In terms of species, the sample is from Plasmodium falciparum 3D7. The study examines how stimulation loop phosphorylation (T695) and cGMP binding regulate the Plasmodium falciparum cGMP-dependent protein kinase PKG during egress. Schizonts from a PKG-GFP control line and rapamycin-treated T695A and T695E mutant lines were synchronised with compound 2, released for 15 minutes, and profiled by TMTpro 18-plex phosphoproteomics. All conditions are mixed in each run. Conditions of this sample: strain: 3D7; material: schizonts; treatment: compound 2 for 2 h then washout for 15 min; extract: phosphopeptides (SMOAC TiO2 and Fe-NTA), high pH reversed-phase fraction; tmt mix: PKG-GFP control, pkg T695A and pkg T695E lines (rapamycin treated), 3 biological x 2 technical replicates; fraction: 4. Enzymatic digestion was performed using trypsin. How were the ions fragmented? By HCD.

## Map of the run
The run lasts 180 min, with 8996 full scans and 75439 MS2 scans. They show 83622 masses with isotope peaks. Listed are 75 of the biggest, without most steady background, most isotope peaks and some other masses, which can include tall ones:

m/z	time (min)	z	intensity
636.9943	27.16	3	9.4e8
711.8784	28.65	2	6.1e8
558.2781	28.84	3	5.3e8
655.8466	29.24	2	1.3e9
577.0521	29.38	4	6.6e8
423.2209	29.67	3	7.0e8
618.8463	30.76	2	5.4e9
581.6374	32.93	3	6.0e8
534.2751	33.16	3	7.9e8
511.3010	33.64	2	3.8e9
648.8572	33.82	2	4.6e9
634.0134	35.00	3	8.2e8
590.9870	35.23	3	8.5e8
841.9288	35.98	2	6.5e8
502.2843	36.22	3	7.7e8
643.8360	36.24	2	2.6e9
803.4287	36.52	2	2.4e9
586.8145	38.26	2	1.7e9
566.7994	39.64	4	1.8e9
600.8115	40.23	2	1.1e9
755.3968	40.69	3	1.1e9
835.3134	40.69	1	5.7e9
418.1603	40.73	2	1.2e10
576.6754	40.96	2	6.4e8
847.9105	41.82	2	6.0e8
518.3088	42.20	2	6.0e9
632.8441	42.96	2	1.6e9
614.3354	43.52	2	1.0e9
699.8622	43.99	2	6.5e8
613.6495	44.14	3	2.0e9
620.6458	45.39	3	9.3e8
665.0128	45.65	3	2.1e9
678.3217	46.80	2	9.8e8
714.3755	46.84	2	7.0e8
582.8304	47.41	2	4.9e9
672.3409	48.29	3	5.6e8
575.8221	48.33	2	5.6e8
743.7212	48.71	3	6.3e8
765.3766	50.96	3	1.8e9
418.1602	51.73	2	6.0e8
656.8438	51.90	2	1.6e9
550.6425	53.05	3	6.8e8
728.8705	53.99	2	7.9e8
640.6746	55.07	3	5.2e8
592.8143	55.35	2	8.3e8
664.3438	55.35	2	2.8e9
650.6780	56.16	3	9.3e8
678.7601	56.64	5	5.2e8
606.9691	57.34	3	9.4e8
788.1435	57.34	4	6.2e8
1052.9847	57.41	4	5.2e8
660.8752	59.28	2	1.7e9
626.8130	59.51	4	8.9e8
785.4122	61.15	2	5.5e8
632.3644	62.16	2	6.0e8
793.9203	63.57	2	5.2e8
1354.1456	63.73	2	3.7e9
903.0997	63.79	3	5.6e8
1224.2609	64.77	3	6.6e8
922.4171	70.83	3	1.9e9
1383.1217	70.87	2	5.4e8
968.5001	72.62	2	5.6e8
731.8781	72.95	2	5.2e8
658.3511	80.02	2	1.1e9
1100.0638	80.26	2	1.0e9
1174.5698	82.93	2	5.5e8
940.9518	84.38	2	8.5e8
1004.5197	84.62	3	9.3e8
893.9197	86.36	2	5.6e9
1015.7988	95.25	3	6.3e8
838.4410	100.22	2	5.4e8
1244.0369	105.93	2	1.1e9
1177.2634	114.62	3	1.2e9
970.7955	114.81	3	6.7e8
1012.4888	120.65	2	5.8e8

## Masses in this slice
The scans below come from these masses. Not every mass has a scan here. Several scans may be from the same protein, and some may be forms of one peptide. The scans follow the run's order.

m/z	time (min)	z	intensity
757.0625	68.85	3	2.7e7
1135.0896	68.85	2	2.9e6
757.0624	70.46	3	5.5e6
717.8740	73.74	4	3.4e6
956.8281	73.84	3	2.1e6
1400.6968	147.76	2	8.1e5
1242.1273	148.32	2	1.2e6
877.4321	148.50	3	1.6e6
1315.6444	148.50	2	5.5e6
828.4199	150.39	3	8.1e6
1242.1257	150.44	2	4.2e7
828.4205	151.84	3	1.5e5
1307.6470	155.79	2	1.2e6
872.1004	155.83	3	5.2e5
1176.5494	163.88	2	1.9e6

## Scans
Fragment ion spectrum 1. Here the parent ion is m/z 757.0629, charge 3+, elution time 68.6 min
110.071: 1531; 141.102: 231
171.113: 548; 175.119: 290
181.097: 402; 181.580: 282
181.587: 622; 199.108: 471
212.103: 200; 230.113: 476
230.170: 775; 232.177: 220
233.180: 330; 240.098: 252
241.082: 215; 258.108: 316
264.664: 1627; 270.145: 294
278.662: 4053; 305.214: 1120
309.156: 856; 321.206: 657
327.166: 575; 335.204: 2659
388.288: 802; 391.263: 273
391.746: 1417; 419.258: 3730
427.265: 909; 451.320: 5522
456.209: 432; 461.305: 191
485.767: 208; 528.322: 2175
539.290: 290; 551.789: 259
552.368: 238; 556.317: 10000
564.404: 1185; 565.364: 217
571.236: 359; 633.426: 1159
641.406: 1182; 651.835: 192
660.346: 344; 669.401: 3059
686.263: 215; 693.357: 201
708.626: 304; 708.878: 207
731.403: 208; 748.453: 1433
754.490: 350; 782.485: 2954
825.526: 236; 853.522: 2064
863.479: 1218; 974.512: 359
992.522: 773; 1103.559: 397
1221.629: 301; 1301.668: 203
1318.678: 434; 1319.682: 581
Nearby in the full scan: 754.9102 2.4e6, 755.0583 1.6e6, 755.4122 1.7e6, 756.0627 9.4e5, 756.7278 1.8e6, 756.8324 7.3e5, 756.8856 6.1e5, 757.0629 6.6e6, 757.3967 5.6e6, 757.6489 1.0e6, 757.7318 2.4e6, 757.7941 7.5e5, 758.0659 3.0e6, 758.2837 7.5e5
Proposed peptide: (tmtpro)-NHILAPTQEDDS(ph)IK(tmtpro), 0.99
Fragment annotation: 110.071 (immonium H); 171.113 (internal-PT-CO); 181.097 (internal-PT-H2O); 199.108 (internal-PT); 212.103 (internal-TQ-H2O); 230.113 (internal-TQ); 240.098 (internal-QE-H2O); 258.108 (internal-QE); 270.145 (b2-NH3++); 278.662 (b2++); 305.214 (tag ion); 309.156 (internal-PTQ-H2O); 327.166 (internal-PTQ); 335.204 (b3++); 391.263 (a1+); 391.746 (b4++); 419.258 (b1+); 427.265 (b5++); 451.320 (y1+); 456.209 (internal-PTQE); 528.322 (a2+); 539.290 (b2-NH3+); 556.317 (b2+); 564.404 (y2+); 571.236 (internal-PTQED); 633.426 (y3-H3PO4+); 641.406 (a3+); 669.401 (b3+); 686.263 (internal-PTQEDD); 731.403 (y3+); 748.453 (y4-H3PO4+); 754.490 (a4+); 782.485 (b4+); 825.526 (a5+); 853.522 (b5+); 863.479 (y5-H3PO4+); 992.522 (y6-H3PO4+); 1221.629 (y8-H3PO4+); 1318.678 (y9-H3PO4+); 1319.682 (y9-H3PO4+ 13C)

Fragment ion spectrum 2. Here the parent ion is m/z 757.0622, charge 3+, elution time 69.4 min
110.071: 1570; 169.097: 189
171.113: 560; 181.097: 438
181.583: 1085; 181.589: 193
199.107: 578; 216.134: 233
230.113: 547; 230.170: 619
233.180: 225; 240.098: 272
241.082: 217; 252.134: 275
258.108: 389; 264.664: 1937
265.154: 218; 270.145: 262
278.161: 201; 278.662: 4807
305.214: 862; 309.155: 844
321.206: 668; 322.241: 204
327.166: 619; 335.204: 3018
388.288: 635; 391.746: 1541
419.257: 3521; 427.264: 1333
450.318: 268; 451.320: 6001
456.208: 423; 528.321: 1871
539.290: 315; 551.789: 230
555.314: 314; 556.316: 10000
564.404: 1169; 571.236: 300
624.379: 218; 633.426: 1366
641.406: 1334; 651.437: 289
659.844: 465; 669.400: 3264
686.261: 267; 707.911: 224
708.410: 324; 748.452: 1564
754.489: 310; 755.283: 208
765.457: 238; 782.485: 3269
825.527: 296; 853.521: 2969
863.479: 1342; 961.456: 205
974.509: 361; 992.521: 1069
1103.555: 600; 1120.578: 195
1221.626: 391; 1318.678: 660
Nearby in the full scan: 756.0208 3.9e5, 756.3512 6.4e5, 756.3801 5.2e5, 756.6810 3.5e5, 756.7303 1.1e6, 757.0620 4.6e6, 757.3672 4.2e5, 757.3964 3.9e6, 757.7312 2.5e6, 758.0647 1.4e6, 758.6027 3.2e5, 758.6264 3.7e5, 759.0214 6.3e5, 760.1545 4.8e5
Same precursor as scan 1. The peaks in common include scan 1's b3+, b3++, b4+, b4++, b5+, b5++, y1+ and y2+.
Proposed peptide: (tmtpro)-NHILAPTQEDDS(ph)IK(tmtpro), 0.99
Fragment annotation: 110.071 (immonium H); 169.097 (internal-AP); 171.113 (internal-PT-CO); 181.097 (internal-PT-H2O); 199.107 (internal-PT); 230.113 (internal-TQ); 240.098 (internal-QE-H2O); 258.108 (internal-QE); 270.145 (b2-NH3++); 278.662 (b2++); 305.214 (tag ion); 309.155 (internal-PTQ-H2O); 327.166 (internal-PTQ); 335.204 (b3++); 391.746 (b4++); 419.257 (b1+); 427.264 (b5++); 451.320 (y1+); 456.208 (internal-PTQE); 528.321 (a2+); 539.290 (b2-NH3+); 556.316 (b2+); 564.404 (y2+); 571.236 (internal-PTQED); 633.426 (y3-H3PO4+); 641.406 (a3+); 659.844 (y9-H3PO4++); 669.400 (b3+); 686.261 (internal-PTQEDD); 748.452 (y4-H3PO4+); 754.489 (a4+); 765.457 (b4-NH3+); 782.485 (b4+); 825.527 (a5+); 853.521 (b5+); 863.479 (y5-H3PO4+); 961.456 (y5+); 992.521 (y6-H3PO4+); 1120.578 (y7-H3PO4+); 1221.626 (y8-H3PO4+); 1318.678 (y9-H3PO4+)

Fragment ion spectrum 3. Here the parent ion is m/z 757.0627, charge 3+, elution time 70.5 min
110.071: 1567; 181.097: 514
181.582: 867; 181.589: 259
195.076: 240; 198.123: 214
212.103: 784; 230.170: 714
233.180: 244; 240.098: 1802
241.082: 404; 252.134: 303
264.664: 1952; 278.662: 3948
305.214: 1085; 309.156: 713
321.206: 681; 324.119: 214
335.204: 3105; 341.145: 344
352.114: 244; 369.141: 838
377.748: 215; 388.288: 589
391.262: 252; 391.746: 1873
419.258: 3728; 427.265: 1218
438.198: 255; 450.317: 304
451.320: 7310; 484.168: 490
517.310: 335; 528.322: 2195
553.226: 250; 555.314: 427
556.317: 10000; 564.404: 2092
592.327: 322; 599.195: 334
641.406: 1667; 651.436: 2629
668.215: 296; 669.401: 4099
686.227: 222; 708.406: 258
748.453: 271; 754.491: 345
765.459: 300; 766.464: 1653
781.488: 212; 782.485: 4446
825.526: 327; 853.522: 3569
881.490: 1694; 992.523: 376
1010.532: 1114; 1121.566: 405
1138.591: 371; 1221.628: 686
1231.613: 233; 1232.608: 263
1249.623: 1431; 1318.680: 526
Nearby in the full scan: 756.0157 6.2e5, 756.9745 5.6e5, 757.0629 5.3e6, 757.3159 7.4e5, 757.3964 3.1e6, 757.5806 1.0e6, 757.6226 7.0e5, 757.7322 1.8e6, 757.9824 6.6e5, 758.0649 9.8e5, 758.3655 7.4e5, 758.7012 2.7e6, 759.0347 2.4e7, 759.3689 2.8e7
Same precursor as scan 1, but 2 min later. A modification may sit on another residue here, which would move the fragments between the two sites. Recurring here: that scan's b3+, b3++, b4+, b4++, b5+, b5++, y1+ and y2+.
Proposed peptide: (tmtpro)-NHILAPT(ph)QEDDSIK(tmtpro), 0.99
Fragment annotation: 110.071 (immonium H); 278.662 (b2++); 305.214 (tag ion); 335.204 (b3++); 391.262 (a1+); 391.746 (b4++); 419.258 (b1+); 427.265 (b5++); 451.320 (y1+); 517.310 (b7-H3PO4++); 528.322 (a2+); 556.317 (b2+); 564.404 (y2+); 641.406 (a3+); 651.436 (y3+); 669.401 (b3+); 748.453 (y4-H2O+); 754.491 (a4+); 765.459 (b4-NH3+); 766.464 (y4+); 782.485 (b4+); 825.526 (a5+); 853.522 (b5+); 881.490 (y5+); 992.523 (y6-H2O+); 1010.532 (y6+); 1121.566 (y7-NH3+); 1138.591 (y7+); 1221.628 (y8-H3PO4+); 1318.680 (y9-H3PO4+)

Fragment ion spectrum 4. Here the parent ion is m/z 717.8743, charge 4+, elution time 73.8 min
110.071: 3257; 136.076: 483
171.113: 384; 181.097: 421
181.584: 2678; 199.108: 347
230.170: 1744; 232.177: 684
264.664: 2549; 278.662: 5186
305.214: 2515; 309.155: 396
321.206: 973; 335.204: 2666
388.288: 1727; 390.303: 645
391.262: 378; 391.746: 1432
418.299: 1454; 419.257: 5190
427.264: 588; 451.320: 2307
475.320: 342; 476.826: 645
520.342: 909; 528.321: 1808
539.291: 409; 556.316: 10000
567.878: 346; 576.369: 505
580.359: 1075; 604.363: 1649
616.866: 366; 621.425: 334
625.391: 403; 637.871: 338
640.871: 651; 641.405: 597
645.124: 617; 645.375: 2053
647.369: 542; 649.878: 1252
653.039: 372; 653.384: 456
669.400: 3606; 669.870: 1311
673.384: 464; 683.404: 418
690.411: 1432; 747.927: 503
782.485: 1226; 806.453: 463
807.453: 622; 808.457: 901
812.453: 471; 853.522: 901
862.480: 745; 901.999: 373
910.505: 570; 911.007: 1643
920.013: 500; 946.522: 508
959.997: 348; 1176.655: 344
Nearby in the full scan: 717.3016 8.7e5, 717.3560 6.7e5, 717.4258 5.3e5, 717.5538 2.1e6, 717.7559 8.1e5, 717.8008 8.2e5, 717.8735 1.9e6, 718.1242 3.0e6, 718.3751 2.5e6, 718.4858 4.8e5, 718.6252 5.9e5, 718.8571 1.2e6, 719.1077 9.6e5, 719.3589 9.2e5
Compared with scan 1, this peptide measures about 599.30 Da heavier. Recurring here: that scan's b2++, b3+, b3++, b4+, b4++, b5+, b5++ and y1+.
Proposed peptide: (tmtpro)-NHILAPTQEDDS(ph)IK(tmtpro)S(ph)K(tmtpro), 0.95
Fragment annotation: 110.071 (immonium H); 171.113 (internal-PT-CO); 181.097 (internal-PT-H2O); 199.108 (internal-PT); 278.662 (b2++); 305.214 (tag ion); 335.204 (b3++); 391.262 (a1+); 391.746 (b4++); 419.257 (b1+); 427.264 (b5++); 451.320 (y1+); 476.826 (y3-H3PO4++); 520.342 (y2-H3PO4+); 528.321 (a2+); 539.291 (b2-NH3+); 556.316 (b2+); 616.866 (y5-H3PO4++); 641.405 (a3+); 669.400 (b3+); 782.485 (b4+); 853.522 (b5+)

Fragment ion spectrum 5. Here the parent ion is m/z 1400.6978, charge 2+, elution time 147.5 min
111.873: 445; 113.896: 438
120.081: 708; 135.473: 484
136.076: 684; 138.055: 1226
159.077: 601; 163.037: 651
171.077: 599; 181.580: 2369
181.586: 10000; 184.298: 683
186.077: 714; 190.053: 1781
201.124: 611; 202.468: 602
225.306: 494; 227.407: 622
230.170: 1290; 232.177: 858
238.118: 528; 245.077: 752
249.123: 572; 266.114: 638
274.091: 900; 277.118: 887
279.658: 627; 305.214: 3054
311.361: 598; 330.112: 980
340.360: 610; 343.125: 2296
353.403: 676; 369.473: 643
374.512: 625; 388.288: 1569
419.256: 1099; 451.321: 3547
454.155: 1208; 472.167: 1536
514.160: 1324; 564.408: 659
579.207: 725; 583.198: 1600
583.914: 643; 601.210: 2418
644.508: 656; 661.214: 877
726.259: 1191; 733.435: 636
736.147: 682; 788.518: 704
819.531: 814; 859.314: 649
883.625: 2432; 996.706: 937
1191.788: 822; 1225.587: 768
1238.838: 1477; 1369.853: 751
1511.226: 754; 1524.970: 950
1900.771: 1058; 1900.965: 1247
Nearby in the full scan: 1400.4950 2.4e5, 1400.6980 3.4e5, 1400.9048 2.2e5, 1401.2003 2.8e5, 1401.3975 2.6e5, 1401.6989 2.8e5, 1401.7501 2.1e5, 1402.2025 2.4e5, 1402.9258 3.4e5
Proposed peptide: (ac)-M(ox)T(ph)GSDEEFEIGDILEIK(tmtpro)K(tmtpro), 0.50; or (ac)-M(ox)TGS(ph)DEEFEIGDILEIK(tmtpro)K(tmtpro), 0.35
Too few site-determining ions to place the modification firmly.
Fragment annotation, taking the likeliest candidate: 120.081 (immonium F); 190.053 (b1+); 305.214 (tag ion); 330.112 (b3-H3PO4+); 451.321 (y1+); 661.214 (b6-H3PO4+); 883.625 (y2+); 996.706 (y3+); 1238.838 (y5+)

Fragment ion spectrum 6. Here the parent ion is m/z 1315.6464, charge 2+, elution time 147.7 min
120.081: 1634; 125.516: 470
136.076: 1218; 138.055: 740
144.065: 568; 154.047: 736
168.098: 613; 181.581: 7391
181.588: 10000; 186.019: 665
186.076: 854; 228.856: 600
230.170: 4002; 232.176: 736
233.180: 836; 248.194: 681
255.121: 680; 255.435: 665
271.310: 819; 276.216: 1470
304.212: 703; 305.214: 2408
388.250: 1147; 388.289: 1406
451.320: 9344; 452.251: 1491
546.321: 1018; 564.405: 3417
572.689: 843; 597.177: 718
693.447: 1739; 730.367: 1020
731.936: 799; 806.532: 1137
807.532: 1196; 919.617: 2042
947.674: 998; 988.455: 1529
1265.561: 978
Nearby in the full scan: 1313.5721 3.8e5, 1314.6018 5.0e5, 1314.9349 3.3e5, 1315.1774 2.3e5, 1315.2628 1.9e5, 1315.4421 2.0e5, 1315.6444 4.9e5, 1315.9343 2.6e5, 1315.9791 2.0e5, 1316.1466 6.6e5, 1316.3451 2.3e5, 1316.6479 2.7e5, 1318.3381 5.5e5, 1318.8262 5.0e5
Proposed peptide: (tmtpro)-M(ox)TGS(ph)DEEFEIGDILEIK(tmtpro), 0.65; or (tmtpro)-M(ox)T(ph)GSDEEFEIGDILEIK(tmtpro), 0.20
Too few site-determining ions to place the modification firmly.
Fragment annotation, taking the likeliest candidate: 120.081 (immonium F); 305.214 (tag ion); 451.320 (y1+); 452.251 (b1+); 546.321 (b3-CH4SO+); 564.405 (y2+); 693.447 (y3+); 731.936 (y10-H2O++); 806.532 (y4+); 919.617 (y5+)

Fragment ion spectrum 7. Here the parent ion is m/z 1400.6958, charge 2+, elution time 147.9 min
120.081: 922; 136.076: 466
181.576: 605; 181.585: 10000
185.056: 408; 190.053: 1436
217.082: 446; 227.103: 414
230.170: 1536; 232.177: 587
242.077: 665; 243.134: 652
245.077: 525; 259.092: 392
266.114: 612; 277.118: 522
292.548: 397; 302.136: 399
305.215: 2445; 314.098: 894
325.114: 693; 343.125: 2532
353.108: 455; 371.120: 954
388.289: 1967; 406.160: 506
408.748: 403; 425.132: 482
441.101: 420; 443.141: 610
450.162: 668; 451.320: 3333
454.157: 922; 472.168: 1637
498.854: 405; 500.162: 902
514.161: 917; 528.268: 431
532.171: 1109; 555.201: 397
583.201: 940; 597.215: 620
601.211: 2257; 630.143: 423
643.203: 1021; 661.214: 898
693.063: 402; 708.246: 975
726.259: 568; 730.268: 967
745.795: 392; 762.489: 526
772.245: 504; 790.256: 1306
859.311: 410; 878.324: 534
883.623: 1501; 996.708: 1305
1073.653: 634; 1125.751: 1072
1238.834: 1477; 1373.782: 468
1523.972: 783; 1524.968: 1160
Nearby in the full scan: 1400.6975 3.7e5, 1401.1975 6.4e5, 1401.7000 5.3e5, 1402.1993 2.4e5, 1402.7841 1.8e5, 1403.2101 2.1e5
Proposed peptide: (ac)-M(ox)TGS(ph)DEEFEIGDILEIK(tmtpro)K(tmtpro), 0.55; or (ac)-M(ox)T(ph)GSDEEFEIGDILEIK(tmtpro)K(tmtpro), 0.40
Too few site-determining ions to place the modification firmly.
Fragment annotation, taking the likeliest candidate: 120.081 (immonium F); 190.053 (b1+); 227.103 (b2-CH4SO+); 305.215 (tag ion); 406.160 (internal-EEF); 441.101 (internal-TGS(ph)D); 451.320 (y1+); 532.171 (b5-H3PO4+); 630.143 (b5+); 661.214 (b6-H3PO4+); 790.256 (b7-H3PO4+); 883.623 (y2+); 996.708 (y3+); 1125.751 (y4+); 1238.834 (y5+); 1523.972 (y8+); 1524.968 (y8+ 13C)

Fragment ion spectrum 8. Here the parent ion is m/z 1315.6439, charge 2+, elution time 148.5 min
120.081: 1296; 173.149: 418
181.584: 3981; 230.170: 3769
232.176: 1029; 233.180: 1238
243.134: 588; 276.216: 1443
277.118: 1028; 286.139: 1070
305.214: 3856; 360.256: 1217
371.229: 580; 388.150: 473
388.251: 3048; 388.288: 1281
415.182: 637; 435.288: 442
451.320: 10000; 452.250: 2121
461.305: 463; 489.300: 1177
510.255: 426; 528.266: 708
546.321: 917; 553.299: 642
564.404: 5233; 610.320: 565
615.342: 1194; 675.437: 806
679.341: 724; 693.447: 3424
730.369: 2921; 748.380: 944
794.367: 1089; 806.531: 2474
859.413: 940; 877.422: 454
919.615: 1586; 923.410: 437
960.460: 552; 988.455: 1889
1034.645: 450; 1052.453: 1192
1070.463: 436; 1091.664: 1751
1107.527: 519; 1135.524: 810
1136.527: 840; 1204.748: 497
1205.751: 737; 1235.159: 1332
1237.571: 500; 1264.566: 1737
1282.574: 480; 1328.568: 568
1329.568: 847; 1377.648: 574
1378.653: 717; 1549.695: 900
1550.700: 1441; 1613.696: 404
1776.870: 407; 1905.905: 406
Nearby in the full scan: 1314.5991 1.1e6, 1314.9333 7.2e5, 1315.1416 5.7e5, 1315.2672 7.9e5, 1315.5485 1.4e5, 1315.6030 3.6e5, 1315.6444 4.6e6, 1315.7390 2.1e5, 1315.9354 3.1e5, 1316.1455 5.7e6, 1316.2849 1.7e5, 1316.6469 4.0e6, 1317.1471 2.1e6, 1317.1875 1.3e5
Proposed peptide: (tmtpro)-M(ox)TGS(ph)DEEFEIGDILEIK(tmtpro), 0.99
Fragment annotation: 120.081 (immonium F); 243.134 (internal-EI); 277.118 (internal-EF); 286.139 (internal-IGD); 305.214 (tag ion); 415.182 (internal-EIGD); 451.320 (y1+); 452.250 (b1+); 489.300 (b2-CH4SO+); 546.321 (b3-CH4SO+); 553.299 (b2+); 564.404 (y2+); 610.320 (b3+); 675.437 (y3-H2O+); 679.341 (b4-H3PO4+); 693.447 (y3+); 794.367 (b5-H3PO4+); 806.531 (y4+); 919.615 (y5+); 923.410 (b6-H3PO4+); 1034.645 (y6+); 1052.453 (b7-H3PO4+); 1091.664 (y7+); 1204.748 (y8+); 1205.751 (y8+ 13C); 1328.568 (b9-H3PO4+); 1329.568 (b9-H3PO4+ 13C); 1613.696 (b12-H3PO4+)

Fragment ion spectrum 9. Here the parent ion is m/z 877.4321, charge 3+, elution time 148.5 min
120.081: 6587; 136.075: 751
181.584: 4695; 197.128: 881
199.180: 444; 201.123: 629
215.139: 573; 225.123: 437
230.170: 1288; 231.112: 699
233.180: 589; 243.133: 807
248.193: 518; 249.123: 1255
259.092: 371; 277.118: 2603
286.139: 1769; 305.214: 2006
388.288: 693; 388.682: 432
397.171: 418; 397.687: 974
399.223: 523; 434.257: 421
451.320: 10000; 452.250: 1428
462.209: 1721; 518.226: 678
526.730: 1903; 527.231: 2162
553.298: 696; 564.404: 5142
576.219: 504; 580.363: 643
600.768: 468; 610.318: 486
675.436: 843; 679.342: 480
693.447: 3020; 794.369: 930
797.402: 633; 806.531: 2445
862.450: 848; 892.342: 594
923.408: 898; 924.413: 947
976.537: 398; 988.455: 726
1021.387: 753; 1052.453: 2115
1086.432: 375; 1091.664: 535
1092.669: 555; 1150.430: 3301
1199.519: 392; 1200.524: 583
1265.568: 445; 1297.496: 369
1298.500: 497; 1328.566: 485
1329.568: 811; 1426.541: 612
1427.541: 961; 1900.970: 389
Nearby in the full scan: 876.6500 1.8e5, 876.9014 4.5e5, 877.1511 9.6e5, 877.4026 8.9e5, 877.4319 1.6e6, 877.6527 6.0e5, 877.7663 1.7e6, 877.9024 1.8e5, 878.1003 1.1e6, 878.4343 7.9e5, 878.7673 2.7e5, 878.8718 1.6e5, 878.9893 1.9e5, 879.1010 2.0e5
The same neutral mass as scan 8, at another charge and at about the same time. Recurring here: scan 8's b1+, b2+, b3+, y1+, y2+, y3+, y4+ and y7+.
Proposed peptide: (tmtpro)-M(ox)TGS(ph)DEEFEIGDILEIK(tmtpro), 0.99
Fragment annotation: 120.081 (immonium F); 215.139 (internal-EI-CO); 225.123 (internal-EI-H2O); 243.133 (internal-EI); 249.123 (internal-EF-CO); 259.092 (internal-EE); 277.118 (internal-EF); 286.139 (internal-IGD); 305.214 (tag ion); 399.223 (internal-IGDI); 451.320 (y1+); 452.250 (b1+); 553.298 (b2+); 564.404 (y2+); 610.318 (b3+); 675.436 (y3-H2O+); 679.342 (b4-H3PO4+); 693.447 (y3+); 794.369 (b5-H3PO4+); 806.531 (y4+); 892.342 (b5+); 923.408 (b6-H3PO4+); 924.413 (b6-H3PO4+ 13C); 1021.387 (b6+); 1052.453 (b7-H3PO4+); 1086.432 (b7-CH4SO+); 1091.664 (y7+); 1092.669 (y7+ 13C); 1150.430 (b7+); 1199.519 (b8-H3PO4+); 1297.496 (b8+); 1298.500 (b8+ 13C); 1328.566 (b9-H3PO4+); 1426.541 (b9+); 1427.541 (b9+ 13C)

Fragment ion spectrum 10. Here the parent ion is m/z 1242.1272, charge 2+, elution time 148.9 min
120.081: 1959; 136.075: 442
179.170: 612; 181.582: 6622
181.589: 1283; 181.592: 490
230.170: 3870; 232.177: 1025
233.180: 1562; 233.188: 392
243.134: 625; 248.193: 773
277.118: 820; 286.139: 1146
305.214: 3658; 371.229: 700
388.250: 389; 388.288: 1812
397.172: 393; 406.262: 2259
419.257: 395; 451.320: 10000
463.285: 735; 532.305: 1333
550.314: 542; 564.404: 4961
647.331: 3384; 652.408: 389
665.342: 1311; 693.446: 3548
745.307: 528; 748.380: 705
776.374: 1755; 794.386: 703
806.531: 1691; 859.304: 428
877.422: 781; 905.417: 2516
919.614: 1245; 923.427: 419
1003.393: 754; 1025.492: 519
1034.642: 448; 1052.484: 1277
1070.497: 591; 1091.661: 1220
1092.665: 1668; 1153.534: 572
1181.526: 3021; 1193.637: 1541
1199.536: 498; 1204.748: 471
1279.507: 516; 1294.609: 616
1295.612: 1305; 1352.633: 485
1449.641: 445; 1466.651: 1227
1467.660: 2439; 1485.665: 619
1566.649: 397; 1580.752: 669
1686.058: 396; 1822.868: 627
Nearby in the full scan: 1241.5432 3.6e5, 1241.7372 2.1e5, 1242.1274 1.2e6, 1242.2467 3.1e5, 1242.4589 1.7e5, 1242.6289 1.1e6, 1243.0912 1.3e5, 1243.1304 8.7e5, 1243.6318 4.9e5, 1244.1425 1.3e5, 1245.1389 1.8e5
Against scan 8, this peptide measures about 147.03 Da lighter. The peaks in common include scan 8's y1+, y2+, y3+, y4+, y5+, y6+, y7+ and y8+. Moved by the same mass: that scan's b2+ to 406.262 (b1+ here), b3+ to 463.285 (b2+ here).
Proposed peptide: (tmtpro)-TGS(ph)DEEFEIGDILEIK(tmtpro), 0.99
Fragment annotation: 120.081 (immonium F); 243.134 (internal-EI); 277.118 (internal-EF); 286.139 (internal-IGD); 305.214 (tag ion); 406.262 (b1+); 451.320 (y1+); 463.285 (b2+); 532.305 (b3-H3PO4+); 564.404 (y2+); 647.331 (b4-H3PO4+); 693.446 (y3+); 745.307 (b4+); 776.374 (b5-H3PO4+); 806.531 (y4+); 905.417 (b6-H3PO4+); 919.614 (y5+); 1003.393 (b6+); 1034.642 (y6+); 1052.484 (b7-H3PO4+); 1091.661 (y7+); 1181.526 (b8-H3PO4+); 1204.748 (y8+); 1279.507 (b8+); 1294.609 (b9-H3PO4+); 1466.651 (b11-H3PO4+)

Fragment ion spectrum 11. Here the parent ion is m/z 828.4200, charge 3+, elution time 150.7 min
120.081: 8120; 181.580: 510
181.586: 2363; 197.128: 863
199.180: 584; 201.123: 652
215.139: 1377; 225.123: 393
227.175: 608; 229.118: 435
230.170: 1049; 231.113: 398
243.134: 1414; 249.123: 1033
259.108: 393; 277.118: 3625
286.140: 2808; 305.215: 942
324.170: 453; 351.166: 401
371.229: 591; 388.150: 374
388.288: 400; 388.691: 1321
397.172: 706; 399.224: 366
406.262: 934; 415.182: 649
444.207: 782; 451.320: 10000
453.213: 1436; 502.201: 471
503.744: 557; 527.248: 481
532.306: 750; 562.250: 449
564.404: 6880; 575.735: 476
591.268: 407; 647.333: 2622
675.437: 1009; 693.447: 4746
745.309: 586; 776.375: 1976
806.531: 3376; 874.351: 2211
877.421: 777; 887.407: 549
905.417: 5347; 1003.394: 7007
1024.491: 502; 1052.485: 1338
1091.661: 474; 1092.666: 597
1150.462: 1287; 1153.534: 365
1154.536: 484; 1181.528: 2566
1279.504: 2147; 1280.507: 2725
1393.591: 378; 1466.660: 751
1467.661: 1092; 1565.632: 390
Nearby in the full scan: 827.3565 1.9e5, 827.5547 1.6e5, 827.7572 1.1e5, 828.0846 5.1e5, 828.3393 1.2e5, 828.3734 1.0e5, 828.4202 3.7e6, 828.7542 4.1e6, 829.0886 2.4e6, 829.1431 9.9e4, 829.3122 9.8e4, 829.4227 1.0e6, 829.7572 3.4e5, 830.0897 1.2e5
The same neutral mass as scan 10, at another charge, but 2 min later. The peaks in common include that scan's b4+, b6+, b8+, y1+, y2+, y3+, y4+ and y7+.
Proposed peptide: (tmtpro)-TGS(ph)DEEFEIGDILEIK(tmtpro), 0.95
Fragment annotation: 120.081 (immonium F); 199.180 (internal-IL-CO); 201.123 (internal-DI-CO); 215.139 (internal-EI-CO); 225.123 (internal-EI-H2O); 227.175 (internal-IL); 229.118 (internal-DI); 243.134 (internal-EI); 249.123 (internal-EF-CO); 259.108 (internal-EF-H2O); 277.118 (internal-EF); 286.140 (internal-IGD); 305.215 (tag ion); 399.224 (internal-IGDI); 406.262 (b1+); 415.182 (internal-EIGD); 451.320 (y1+); 532.306 (b3-H3PO4+); 564.404 (y2+); 647.333 (b4-H3PO4+); 675.437 (y3-H2O+); 693.447 (y3+); 745.309 (b4+); 776.375 (b5-H3PO4+); 806.531 (y4+); 874.351 (b5+); 905.417 (b6-H3PO4+); 1003.394 (b6+); 1052.485 (b7-H3PO4+); 1091.661 (y7+); 1092.666 (y7+ 13C); 1150.462 (b7+); 1181.528 (b8-H3PO4+); 1279.504 (b8+); 1280.507 (b8+ 13C); 1466.660 (b11-H3PO4+); 1467.661 (b11-H3PO4+ 13C)

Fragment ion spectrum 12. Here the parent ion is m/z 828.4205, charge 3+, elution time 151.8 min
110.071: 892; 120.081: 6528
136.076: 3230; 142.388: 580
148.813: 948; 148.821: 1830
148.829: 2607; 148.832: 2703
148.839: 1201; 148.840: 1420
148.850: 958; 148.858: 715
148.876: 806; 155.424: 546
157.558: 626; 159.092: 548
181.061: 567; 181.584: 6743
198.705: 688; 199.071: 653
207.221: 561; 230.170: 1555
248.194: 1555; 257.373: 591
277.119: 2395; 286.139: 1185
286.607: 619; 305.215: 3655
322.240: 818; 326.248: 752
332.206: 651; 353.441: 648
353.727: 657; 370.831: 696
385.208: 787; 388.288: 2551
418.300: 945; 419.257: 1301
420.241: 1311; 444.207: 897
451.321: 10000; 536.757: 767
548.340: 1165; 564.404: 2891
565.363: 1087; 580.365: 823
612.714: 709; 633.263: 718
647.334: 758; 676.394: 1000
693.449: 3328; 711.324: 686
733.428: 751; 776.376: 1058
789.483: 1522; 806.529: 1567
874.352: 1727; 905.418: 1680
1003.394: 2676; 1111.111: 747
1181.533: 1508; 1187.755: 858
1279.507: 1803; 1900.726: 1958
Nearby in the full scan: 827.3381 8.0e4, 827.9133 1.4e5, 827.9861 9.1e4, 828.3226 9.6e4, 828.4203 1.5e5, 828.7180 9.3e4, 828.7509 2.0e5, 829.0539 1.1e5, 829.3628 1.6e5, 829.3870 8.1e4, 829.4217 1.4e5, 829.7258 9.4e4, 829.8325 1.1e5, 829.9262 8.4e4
The same neutral mass as scan 10, in a different charge state, but 3 min later. Recurring here: that scan's b6+, b8+, y1+, y2+, y3+ and y4+.
Proposed peptide: (tmtpro)-TGS(ph)DEEFEIGDILEIK(tmtpro), 0.85; or (tmtpro)-T(ph)GSDEEFEIGDILEIK(tmtpro), 0.15
Too few site-determining ions to place the modification firmly.
Fragment annotation, taking the likeliest candidate: 120.081 (immonium F); 286.139 (internal-IGD); 305.215 (tag ion); 451.321 (y1+); 564.404 (y2+); 647.334 (b4-H3PO4+); 693.449 (y3+); 776.376 (b5-H3PO4+); 806.529 (y4+); 874.352 (b5+); 905.418 (b6-H3PO4+); 1003.394 (b6+); 1181.533 (b8-H3PO4+); 1279.507 (b8+)

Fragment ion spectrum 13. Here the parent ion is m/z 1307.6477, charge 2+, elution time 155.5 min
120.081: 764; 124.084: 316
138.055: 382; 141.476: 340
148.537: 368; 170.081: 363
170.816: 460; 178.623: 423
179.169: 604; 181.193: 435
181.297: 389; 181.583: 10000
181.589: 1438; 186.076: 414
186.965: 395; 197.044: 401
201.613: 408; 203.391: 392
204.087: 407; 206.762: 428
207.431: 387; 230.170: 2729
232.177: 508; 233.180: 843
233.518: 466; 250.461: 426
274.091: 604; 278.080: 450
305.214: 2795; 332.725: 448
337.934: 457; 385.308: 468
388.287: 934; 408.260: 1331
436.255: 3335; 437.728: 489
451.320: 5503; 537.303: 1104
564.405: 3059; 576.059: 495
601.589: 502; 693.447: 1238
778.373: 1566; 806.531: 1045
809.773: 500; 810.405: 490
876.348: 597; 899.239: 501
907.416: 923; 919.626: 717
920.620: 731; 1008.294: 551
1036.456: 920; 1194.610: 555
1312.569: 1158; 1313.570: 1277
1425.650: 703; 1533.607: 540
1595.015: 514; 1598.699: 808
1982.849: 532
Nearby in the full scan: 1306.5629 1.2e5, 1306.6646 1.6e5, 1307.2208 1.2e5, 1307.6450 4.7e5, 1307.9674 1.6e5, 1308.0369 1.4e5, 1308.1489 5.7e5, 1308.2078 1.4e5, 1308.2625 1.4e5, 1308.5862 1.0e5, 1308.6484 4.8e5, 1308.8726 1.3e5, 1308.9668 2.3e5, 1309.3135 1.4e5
Relative to scan 8, this peptide measures about 15.99 Da lighter. Shared peaks include that scan's y1+, y2+, y3+ and y4+. Moved by the same mass: that scan's b1+ to 436.255, b2+ to 537.303.
Proposed peptide: (tmtpro)-MTGS(ph)DEEFEIGDILEIK(tmtpro), 0.98
Fragment annotation: 120.081 (immonium F); 305.214 (tag ion); 408.260 (a1+); 436.255 (b1+); 451.320 (y1+); 537.303 (b2+); 564.405 (y2+); 693.447 (y3+); 778.373 (b5-H3PO4+); 806.531 (y4+); 876.348 (b5+); 907.416 (b6-H3PO4+); 1036.456 (b7-H3PO4+); 1312.569 (b9-H3PO4+); 1313.570 (b9-H3PO4+ 13C); 1425.650 (b10-H3PO4+)

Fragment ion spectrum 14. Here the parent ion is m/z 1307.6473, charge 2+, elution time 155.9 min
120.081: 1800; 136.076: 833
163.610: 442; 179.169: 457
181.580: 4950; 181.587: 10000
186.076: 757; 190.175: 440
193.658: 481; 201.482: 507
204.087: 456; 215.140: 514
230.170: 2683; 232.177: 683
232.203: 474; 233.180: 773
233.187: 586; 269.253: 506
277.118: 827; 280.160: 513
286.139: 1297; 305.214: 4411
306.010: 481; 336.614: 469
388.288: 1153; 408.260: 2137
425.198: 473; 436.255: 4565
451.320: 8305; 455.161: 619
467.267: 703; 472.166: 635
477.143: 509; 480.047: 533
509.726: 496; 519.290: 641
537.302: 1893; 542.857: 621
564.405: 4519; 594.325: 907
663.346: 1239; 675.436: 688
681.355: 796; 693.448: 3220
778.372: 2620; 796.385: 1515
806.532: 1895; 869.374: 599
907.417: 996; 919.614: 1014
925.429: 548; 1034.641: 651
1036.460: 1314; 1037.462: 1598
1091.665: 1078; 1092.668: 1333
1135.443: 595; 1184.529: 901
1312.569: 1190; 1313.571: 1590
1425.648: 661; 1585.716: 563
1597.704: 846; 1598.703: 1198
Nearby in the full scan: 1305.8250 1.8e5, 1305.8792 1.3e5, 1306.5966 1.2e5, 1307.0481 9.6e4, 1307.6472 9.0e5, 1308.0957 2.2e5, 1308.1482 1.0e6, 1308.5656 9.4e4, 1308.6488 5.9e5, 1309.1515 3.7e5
Same precursor as scan 13 and at about the same time. Recurring here: that scan's b1+, b2+, y1+, y2+, y3+ and y4+.
Proposed peptide: (tmtpro)-MTGS(ph)DEEFEIGDILEIK(tmtpro), 0.99
Fragment annotation: 120.081 (immonium F); 277.118 (internal-EF); 286.139 (internal-IGD); 305.214 (tag ion); 408.260 (a1+); 436.255 (b1+); 451.320 (y1+); 519.290 (b2-H2O+); 537.302 (b2+); 564.405 (y2+); 594.325 (b3+); 663.346 (b4-H3PO4+); 675.436 (y3-H2O+); 693.448 (y3+); 778.372 (b5-H3PO4+); 806.532 (y4+); 907.417 (b6-H3PO4+); 919.614 (y5+); 1034.641 (y6+); 1036.460 (b7-H3PO4+); 1037.462 (b7-H3PO4+ 13C); 1091.665 (y7+); 1092.668 (y7+ 13C); 1312.569 (b9-H3PO4+); 1313.571 (b9-H3PO4+ 13C); 1425.648 (b10-H3PO4+); 1597.704 (b12-H3PO4+); 1598.703 (b12-H3PO4+ 13C)

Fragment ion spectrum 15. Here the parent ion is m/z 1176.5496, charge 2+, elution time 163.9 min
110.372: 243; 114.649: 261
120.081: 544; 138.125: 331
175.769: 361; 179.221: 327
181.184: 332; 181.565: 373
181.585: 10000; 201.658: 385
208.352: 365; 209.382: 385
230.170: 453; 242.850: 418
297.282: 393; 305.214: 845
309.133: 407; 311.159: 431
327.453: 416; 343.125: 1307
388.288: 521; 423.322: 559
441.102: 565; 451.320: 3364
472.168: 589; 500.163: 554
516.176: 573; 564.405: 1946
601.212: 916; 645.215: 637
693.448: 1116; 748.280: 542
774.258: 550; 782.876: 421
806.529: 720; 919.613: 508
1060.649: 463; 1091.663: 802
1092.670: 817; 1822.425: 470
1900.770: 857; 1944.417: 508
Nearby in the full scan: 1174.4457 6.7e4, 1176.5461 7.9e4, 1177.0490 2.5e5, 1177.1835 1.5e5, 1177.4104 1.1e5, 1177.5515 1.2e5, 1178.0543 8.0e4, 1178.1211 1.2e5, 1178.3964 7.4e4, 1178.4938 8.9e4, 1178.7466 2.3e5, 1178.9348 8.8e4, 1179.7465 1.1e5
Relative to scan 14, the neutral mass is about 262.20 Da lighter. Recurring here: scan 14's y1+, y2+, y3+, y4+, y5+ and y7+.
Proposed peptide: (ac)-MTGS(ph)DEEFEIGDILEIK(tmtpro), 0.85; or (ac)-MT(ph)GSDEEFEIGDILEIK(tmtpro), 0.15
Too few site-determining ions to place the modification firmly.
Fragment annotation, taking the likeliest candidate: 120.081 (immonium F); 305.214 (tag ion); 441.102 (internal-TGS(ph)D); 451.320 (y1+); 516.176 (b5-H3PO4+); 564.405 (y2+); 645.215 (b6-H3PO4+); 693.448 (y3+); 774.258 (b7-H3PO4+); 806.529 (y4+); 919.613 (y5+); 1091.663 (y7+); 1092.670 (y7+ 13C)

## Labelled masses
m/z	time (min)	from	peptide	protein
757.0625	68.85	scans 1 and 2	(tmtpro)-NHILAPTQEDDS(ph)IK(tmtpro)	Heterochromatin protein 1 (Q8I5K4)
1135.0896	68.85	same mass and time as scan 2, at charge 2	(tmtpro)-NHILAPTQEDDS(ph)IK(tmtpro)	Heterochromatin protein 1 (Q8I5K4)
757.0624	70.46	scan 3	(tmtpro)-NHILAPT(ph)QEDDSIK(tmtpro)	Heterochromatin protein 1 (Q8I5K4)
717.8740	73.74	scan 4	(tmtpro)-NHILAPTQEDDS(ph)IK(tmtpro)S(ph)K(tmtpro)	Heterochromatin protein 1 (Q8I5K4)
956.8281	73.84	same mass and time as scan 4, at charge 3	(tmtpro)-NHILAPTQEDDS(ph)IK(tmtpro)S(ph)K(tmtpro)	Heterochromatin protein 1 (Q8I5K4)
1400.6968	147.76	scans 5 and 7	(ac)-M(ox)TGS(ph)DEEFEIGDILEIK(tmtpro)K(tmtpro) (site uncertain)	Heterochromatin protein 1 (Q8I5K4)
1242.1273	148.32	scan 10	(tmtpro)-TGS(ph)DEEFEIGDILEIK(tmtpro)	Heterochromatin protein 1 (Q8I5K4)
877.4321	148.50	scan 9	(tmtpro)-M(ox)TGS(ph)DEEFEIGDILEIK(tmtpro)	Heterochromatin protein 1 (Q8I5K4)
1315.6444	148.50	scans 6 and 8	(tmtpro)-M(ox)TGS(ph)DEEFEIGDILEIK(tmtpro)	Heterochromatin protein 1 (Q8I5K4)
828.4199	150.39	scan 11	(tmtpro)-TGS(ph)DEEFEIGDILEIK(tmtpro)	Heterochromatin protein 1 (Q8I5K4)
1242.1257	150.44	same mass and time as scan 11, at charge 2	(tmtpro)-TGS(ph)DEEFEIGDILEIK(tmtpro)	Heterochromatin protein 1 (Q8I5K4)
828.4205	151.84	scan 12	(tmtpro)-TGS(ph)DEEFEIGDILEIK(tmtpro) (site uncertain)	Heterochromatin protein 1 (Q8I5K4)
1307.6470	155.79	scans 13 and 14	(tmtpro)-MTGS(ph)DEEFEIGDILEIK(tmtpro)	Heterochromatin protein 1 (Q8I5K4)
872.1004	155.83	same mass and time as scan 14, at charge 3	(tmtpro)-MTGS(ph)DEEFEIGDILEIK(tmtpro)	Heterochromatin protein 1 (Q8I5K4)
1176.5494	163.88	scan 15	(ac)-MTGS(ph)DEEFEIGDILEIK(tmtpro) (site uncertain)	Heterochromatin protein 1 (Q8I5K4)

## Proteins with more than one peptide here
- Scans 1, 2, 3, 4, 5, 6, 7, 8, 9, 10, 11, 12, 13, 14 and 15: 5 peptides of Heterochromatin protein 1 (PF3D7_1220900, Q8I5K4). These scans cover residues 1-18 and 78-93 of its 266 residues.